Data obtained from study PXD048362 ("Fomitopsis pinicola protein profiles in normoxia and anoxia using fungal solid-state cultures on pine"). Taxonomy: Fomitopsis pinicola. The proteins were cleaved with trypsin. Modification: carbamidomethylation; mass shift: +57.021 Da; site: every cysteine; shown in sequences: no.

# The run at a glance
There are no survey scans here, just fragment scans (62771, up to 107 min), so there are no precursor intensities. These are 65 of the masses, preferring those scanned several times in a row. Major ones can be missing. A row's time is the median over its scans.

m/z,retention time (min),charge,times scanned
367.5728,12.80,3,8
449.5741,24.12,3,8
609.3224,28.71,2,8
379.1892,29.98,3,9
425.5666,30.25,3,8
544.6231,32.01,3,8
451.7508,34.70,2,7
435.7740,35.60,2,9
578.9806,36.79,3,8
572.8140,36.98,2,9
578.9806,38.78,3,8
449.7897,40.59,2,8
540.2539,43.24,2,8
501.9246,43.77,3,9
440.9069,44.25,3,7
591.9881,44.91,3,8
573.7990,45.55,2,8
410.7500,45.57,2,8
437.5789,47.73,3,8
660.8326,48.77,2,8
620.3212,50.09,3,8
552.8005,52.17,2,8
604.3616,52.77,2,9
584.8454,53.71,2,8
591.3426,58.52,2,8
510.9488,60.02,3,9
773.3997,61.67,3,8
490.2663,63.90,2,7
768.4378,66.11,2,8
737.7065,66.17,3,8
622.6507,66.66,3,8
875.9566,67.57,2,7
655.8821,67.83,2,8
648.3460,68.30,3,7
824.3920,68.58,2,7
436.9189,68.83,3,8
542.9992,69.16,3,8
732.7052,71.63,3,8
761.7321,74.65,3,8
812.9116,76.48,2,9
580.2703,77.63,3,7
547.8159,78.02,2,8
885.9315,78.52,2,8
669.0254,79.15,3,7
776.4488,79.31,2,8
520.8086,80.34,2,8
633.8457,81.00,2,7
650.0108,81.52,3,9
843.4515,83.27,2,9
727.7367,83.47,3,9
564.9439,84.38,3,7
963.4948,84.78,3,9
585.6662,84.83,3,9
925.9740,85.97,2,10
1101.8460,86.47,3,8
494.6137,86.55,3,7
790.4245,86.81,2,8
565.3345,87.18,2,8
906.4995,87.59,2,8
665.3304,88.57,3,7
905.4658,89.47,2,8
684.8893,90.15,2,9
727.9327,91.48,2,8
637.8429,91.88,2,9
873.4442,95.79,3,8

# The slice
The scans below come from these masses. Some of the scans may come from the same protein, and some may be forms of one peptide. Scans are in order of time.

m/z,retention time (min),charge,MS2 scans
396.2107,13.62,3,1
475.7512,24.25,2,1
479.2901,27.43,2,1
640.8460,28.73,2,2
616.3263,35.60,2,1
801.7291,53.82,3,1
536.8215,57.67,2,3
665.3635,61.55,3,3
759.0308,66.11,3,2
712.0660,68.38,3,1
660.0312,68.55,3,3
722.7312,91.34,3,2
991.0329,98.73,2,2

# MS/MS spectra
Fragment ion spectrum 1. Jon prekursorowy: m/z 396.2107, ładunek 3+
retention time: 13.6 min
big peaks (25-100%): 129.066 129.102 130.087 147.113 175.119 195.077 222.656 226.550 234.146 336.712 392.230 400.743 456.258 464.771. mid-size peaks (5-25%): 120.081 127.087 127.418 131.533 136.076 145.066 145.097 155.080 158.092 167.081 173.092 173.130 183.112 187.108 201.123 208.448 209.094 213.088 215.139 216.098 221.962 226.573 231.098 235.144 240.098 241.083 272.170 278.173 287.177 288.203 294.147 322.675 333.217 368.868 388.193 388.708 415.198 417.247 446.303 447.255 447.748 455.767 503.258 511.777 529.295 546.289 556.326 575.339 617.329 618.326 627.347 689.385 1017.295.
Peak annotations: [(175.12, "y1 +R"), (222.66, "y3++ +IR"), (287.18, "y4++ +E"), (336.71, "y5++ +V"), (400.74, "y6++ +Q"), (464.77, "y7++ +Q"), (529.30, "y8++ +E"), (158.09, "y1-NH3"), (556.33, "y4-NH3"), (278.17, "y4-H2O++"), (392.23, "y6-NH3++"), (455.77, "y7-H2O++"), (456.26, "y7-NH3++"), (241.08, "b2-H2O"), (231.10, "a2")]
Best candidate: EEQQVEIRR
Confidence in the match: firm, 99%
Other contenders: -

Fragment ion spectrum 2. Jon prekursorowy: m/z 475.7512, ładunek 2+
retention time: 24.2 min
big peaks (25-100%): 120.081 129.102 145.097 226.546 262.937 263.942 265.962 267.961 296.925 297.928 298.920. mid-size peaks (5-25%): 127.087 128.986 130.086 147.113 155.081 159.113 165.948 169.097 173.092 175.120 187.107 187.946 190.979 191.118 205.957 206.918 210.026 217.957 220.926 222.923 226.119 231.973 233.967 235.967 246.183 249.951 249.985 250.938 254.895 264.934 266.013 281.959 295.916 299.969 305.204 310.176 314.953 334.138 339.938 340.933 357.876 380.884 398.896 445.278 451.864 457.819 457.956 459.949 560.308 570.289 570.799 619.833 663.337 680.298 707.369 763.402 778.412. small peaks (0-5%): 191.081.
Peak annotations: [(147.11, "y1 +K"), (246.18, "y2 +V"), (445.28, "y4 +AQ"), (560.31, "y5 +D"), (707.37, "y6 +F"), (778.41, "y7 +A"), (173.09, "b2 +AT"), (129.10, "y1-H2O"), (130.09, "y1-NH3"), (155.08, "b2-H2O"), (226.12, "b3-H2O"), (145.10, "a2"), (120.08, "imm F")]
Best candidate: ATAFDAQVK
Confidence in the match: firm, 99%
Other contenders: -

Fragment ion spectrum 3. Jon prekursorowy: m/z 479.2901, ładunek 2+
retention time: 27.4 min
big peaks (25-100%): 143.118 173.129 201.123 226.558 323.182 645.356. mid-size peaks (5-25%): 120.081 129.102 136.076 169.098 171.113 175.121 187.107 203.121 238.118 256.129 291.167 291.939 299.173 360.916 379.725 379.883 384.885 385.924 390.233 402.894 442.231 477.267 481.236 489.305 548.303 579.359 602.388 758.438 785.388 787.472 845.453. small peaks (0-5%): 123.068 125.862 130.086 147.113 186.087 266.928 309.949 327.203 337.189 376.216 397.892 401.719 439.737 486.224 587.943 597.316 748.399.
Peak annotations: [(147.11, "y1 +K"), (376.22, "y3 +QT"), (489.31, "y4 +I"), (602.39, "y5 +L"), (787.47, "y7 +GQ"), (171.11, "b2 +AV"), (129.10, "y1-H2O"), (130.09, "y1-NH3"), (143.12, "a2")]
Best candidate: AVGQLIQTK
Confidence in the match: good, 90%
Other contenders: -
Apparently also in the isolation window: TVIPASVSGK (2+, m/z 479.78): b2 201.12, y3 291.17, y4 390.23, y5 477.27, y6 548.30, y7 645.36, y8 758.44

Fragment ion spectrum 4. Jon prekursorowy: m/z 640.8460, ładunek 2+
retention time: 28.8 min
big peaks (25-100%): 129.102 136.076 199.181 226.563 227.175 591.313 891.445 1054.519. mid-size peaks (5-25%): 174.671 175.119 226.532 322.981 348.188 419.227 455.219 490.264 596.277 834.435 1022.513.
Peak annotations: [(348.19, "y3 +NSK"), (419.23, "y4 +A"), (490.26, "y5 +A"), (834.44, "y9"), (891.45, "y10 +G"), (1054.52, "y11 +Y"), (227.18, "b2 +II"), (591.31, "b6"), (129.10, "y1-H2O"), (199.18, "a2"), (136.08, "imm Y")]
Best candidate: IIYGGSVTAANSK
Confidence in the match: firm, 99%
Other contenders: -

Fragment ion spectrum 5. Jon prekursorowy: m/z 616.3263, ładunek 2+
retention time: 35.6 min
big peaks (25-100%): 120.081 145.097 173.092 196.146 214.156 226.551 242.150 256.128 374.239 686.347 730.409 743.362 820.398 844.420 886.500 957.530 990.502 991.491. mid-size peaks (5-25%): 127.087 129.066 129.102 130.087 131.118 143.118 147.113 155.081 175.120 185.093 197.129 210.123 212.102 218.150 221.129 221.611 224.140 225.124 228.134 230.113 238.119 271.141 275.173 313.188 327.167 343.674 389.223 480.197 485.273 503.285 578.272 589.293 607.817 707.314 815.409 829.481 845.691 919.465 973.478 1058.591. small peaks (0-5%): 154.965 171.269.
Peak annotations: [(175.12, "y1 +R"), (578.27, "y5"), (707.31, "y6 +E"), (820.40, "y7 +I"), (919.47, "y8 +V"), (990.50, "y9 +A"), (242.15, "b2 +IQ"), (313.19, "b3 +A"), (973.48, "y9-NH3"), (224.14, "b2-H2O"), (225.12, "b2-NH3"), (214.16, "a2"), (607.82, "prec-NH3++")]
Best candidate: IQAVIESGVCR
Confidence in the match: firm, 99%
Other contenders: -
Apparently also in the isolation window: ATTAGVNLEVGAK (2+, m/z 615.84): y1 147.11, b2 173.09, y2 218.15, y3 275.17, y4 374.24, y5 503.29, y7 730.41, y8 829.48, y9 886.50, y11 1058.59

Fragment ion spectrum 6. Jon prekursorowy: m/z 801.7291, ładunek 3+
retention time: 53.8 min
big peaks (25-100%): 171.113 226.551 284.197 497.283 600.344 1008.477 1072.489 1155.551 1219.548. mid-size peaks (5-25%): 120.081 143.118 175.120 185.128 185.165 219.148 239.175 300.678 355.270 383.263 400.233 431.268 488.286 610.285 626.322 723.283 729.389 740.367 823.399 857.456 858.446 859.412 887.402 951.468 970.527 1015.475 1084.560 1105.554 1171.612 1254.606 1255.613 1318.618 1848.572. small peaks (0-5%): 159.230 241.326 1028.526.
Peak annotations: [(175.12, "y1 +R"), (600.34, "y5"), (300.68, "y5++"), (729.39, "y6 +E"), (857.46, "y7 +Q"), (970.53, "y8 +L"), (1084.56, "y10 +GG"), (1171.61, "y11 +S"), (859.41, "b7"), (1255.61, "y12-NH3")]
Best candidate: KEACWAISNATSGGLQEPSQIR
Confidence in the match: good, 90%
Other contenders: -

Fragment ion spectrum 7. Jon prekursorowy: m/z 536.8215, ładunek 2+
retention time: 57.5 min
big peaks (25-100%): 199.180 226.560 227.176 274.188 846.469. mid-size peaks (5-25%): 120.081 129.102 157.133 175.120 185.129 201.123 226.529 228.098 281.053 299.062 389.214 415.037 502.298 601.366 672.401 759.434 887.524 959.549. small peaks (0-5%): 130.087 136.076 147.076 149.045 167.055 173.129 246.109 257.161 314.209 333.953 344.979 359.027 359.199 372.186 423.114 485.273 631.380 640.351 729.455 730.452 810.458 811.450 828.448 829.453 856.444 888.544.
Peak annotations: [(175.12, "y1 +R"), (274.19, "y2 +V"), (389.21, "y3 +D"), (502.30, "y4 +L"), (601.37, "y5 +V"), (672.40, "y6 +A"), (759.43, "y7 +S"), (846.47, "y8 +S"), (959.55, "y9 +L"), (227.18, "b2 +LL"), (314.21, "b3 +S"), (257.16, "y2-NH3"), (372.19, "y3-NH3"), (485.27, "y4-NH3"), (199.18, "a2"), (173.13, "internal LS-CO"), (201.12, "internal LS"), (228.10, "internal SSA-H2O"), (246.11, "internal SSA")]
Best candidate: LLSSAVLDVR
Confidence in the match: firm, 99%
Other contenders: -

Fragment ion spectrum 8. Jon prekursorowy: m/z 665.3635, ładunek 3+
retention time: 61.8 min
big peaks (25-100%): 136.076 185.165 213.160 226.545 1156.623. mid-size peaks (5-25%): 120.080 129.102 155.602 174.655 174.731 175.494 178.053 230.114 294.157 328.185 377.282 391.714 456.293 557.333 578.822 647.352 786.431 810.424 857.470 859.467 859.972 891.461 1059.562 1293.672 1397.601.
Peak annotations: [(456.29, "y4"), (557.33, "y5 +T"), (1059.56, "y10"), (1156.62, "y11 +P"), (578.82, "y11++"), (1293.67, "y12 +H"), (647.35, "y12++"), (891.46, "y16++"), (213.16, "b2 +LV"), (328.19, "b3 +D"), (859.47, "y16-CH4SO++"), (185.17, "a2"), (230.11, "internal QT"), (859.97, "y16-CH4SO++ M+1")]
Best candidate: LVDLLM[Oxidation]HPSTSVQTPALR
Confidence in the match: good, 90%
Other contenders: -

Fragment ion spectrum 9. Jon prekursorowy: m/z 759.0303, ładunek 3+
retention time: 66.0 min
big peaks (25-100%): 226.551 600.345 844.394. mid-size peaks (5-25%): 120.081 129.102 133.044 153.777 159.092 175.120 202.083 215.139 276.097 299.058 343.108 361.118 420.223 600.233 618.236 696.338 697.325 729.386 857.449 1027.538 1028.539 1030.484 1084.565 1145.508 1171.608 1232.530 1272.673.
Compared with scan 6, the neutral mass is about 128.10 Da lighter. Shared peaks include that scan's y1, y5, y6, y7, y10 and y11.
Peak annotations: [(175.12, "y1 +R"), (600.35, "y5"), (729.39, "y6 +E"), (857.45, "y7 +Q"), (1027.54, "y9 +GL"), (1084.57, "y10 +G"), (1171.61, "y11 +S"), (1272.67, "y12 +T"), (361.12, "b3 +EAC"), (618.24, "b5 +WA"), (420.22, "y7-H2O++"), (343.11, "b3-H2O"), (600.23, "b5-H2O"), (202.08, "internal SN"), (133.04, "imm C(cam)"), (159.09, "imm W"), (1028.54, "y9 M+1")]
Best candidate: EACWAISNATSGGLQEPSQIR
Confidence in the match: firm, 99%
Other contenders: -
Apparently also in the isolation window: DGNSDWFNYSTGR (2+, m/z 759.82): y6 697.33, y7 844.39, y9 1145.51, y10 1232.53

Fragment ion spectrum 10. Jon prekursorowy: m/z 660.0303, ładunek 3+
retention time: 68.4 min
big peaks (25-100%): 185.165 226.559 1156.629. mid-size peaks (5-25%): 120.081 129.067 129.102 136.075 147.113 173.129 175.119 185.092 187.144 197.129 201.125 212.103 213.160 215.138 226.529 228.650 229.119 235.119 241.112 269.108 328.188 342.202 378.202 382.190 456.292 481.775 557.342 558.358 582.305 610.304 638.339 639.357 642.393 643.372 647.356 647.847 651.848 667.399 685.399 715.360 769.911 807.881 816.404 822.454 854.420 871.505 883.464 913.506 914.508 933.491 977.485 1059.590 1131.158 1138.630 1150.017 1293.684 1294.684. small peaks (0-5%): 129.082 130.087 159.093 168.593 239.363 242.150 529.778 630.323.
Relative to scan 8, this peptide measures about 16.00 Da lighter. Shared peaks include scan 8's b2, b3, y4, y5 and y11. Shifted by that mass, divided by the ion's charge: that scan's y16++ to 883.46.
Peak annotations: [(175.12, "y1 +R"), (456.29, "y4 +PAL"), (228.65, "y4++"), (557.34, "y5 +T"), (871.51, "y8 +SVQ"), (1059.59, "y10 +ST"), (1156.63, "y11 +P"), (883.46, "y16++"), (213.16, "b2 +LV"), (328.19, "b3 +D"), (685.40, "b6 +LLM"), (822.45, "b7 +H"), (1293.68, "b12"), (647.36, "b12++"), (667.40, "y6-H2O"), (1138.63, "y11-H2O"), (638.34, "b12-H2O++"), (185.17, "a2"), (185.09, "internal PS"), (201.13, "internal DL-CO"), (229.12, "internal DL"), (235.12, "internal HP"), (241.11, "internal MH-CO"), (269.11, "internal MH"), (342.20, "internal DLL"), (382.19, "internal LMH"), (1294.68, "b12 M+1")]
Best candidate: LVDLLMHPSTSVQTPALR
Confidence in the match: firm, 99%
Other contenders: -

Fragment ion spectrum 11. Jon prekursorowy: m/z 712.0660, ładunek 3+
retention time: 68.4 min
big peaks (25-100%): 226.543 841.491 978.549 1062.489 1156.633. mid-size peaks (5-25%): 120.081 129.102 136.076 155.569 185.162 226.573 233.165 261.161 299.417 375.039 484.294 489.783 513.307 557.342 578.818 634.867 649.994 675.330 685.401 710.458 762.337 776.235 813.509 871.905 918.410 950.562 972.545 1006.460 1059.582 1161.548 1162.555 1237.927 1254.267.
Relative to scan 10, this peptide measures about 156.11 Da heavier. The peaks in common include scan 10's y5, y10 and y11. Moved by the same mass: that scan's b3 to 484.29 (b4 here), b6 to 841.49 (b7 here), b7 to 978.55 (b8 here).
Peak annotations: [(557.34, "y5"), (685.40, "y6 +Q"), (972.55, "y9 +TSV"), (1059.58, "y10 +S"), (1156.63, "y11 +P"), (578.82, "y11++"), (484.29, "b4"), (710.46, "b6 +LL"), (841.49, "b7 +M"), (978.55, "b8 +H"), (489.78, "b8++"), (950.56, "a8")]
Best candidate: RLVDLLMHPSTSVQTPALR
Confidence in the match: good, 90%
Other contenders: -

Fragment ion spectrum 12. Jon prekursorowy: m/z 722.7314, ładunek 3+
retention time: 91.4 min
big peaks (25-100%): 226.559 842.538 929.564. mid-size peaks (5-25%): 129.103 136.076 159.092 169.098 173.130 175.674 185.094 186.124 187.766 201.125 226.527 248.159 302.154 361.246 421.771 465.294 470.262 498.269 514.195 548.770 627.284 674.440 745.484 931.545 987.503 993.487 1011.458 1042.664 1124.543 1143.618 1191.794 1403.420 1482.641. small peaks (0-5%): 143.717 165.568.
Peak annotations: [(248.16, "y2 +TK"), (361.25, "y3 +L"), (674.44, "y6 +LTV"), (745.48, "y7 +A"), (842.54, "y8 +P"), (421.77, "y8++"), (929.56, "y9 +S"), (465.29, "y9++"), (1042.66, "y10 +I"), (186.12, "b2 +GK"), (498.27, "b5 +SPQ"), (1011.46, "b9"), (1124.54, "b10 +L"), (129.10, "y1-H2O"), (169.10, "b2-NH3"), (173.13, "internal IS-CO"), (185.09, "internal SP"), (201.13, "internal IS"), (514.20, "internal PDWD"), (627.28, "internal PDWDL"), (159.09, "imm W")]
Best candidate: GKSPQPDWDLISPALTVLTK
Confidence in the match: firm, 99%
Other contenders: -

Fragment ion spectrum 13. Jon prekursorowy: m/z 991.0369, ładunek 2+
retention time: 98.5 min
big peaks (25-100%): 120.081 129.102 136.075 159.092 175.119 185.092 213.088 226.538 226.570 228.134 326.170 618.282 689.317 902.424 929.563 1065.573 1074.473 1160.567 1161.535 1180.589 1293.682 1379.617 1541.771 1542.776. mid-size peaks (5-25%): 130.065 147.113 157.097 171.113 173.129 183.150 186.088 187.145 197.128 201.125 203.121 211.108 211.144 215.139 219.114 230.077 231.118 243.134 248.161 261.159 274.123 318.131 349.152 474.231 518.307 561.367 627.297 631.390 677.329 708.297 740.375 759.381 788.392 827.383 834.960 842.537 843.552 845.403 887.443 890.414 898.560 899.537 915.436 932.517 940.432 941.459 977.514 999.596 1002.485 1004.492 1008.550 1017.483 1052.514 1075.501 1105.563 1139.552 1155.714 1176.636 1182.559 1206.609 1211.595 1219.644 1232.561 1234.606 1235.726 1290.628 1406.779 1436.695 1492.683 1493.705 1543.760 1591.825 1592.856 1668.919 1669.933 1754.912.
Compared with scan 12, the neutral mass is about 185.11 Da lighter. The peaks in common include scan 12's y2, y8 and y9.
Peak annotations: [(147.11, "y1 +K"), (248.16, "y2 +T"), (561.37, "y5 +TVL"), (842.54, "y8 +PAL"), (929.56, "y9 +S"), (1155.71, "y11 +LI"), (1668.92, "y15"), (834.96, "y15++"), (185.09, "b2 +SP"), (1052.51, "b9"), (1139.55, "b10 +S"), (129.10, "y1-H2O"), (157.10, "a2"), (159.09, "imm W"), (1669.93, "y15 M+1")]
Best candidate: SPQPDWDLISPALTVLTK
Confidence in the match: good, 90%
Other contenders: -

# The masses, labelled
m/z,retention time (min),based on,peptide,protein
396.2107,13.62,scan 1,EEQQVEIRR,Importin subunit alpha (S8G0Z6)
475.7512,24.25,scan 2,ATAFDAQVK,DUF1793-domain-containing protein (S8EYX6)
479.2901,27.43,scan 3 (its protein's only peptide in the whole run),AVGQLIQTK,Exocyst complex component SEC15 (S8FZN9) (rests on one peptide)
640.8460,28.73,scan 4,IIYGGSVTAANSK,Triosephosphate isomerase (S8FUL8)
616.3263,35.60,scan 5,IQAVIESGVCR,Importin subunit alpha (S8G0Z6)
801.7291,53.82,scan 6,KEACWAISNATSGGLQEPSQIR,Importin subunit alpha (S8G0Z6)
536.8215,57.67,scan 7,LLSSAVLDVR,Importin subunit alpha (S8G0Z6)
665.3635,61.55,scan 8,LVDLLM[Oxidation]HPSTSVQTPALR,Importin subunit alpha (S8G0Z6)
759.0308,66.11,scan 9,EACWAISNATSGGLQEPSQIR,Importin subunit alpha (S8G0Z6)
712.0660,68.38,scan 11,RLVDLLMHPSTSVQTPALR,Importin subunit alpha (S8G0Z6)
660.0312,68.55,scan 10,LVDLLMHPSTSVQTPALR,Importin subunit alpha (S8G0Z6)
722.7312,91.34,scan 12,GKSPQPDWDLISPALTVLTK,Importin subunit alpha (S8G0Z6)
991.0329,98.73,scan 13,SPQPDWDLISPALTVLTK,Importin subunit alpha (S8G0Z6)

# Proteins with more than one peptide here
- Scans 1, 5, 6, 7, 8, 9, 10, 11, 12 and 13: 9 peptides of Importin subunit alpha (FOMPIDRAFT_1028341, S8G0Z6, Fomitopsis schrenkii). These scans cover residues 29-37, 163-172, 228-247, 275-304 and 384-405 of its 533 residues.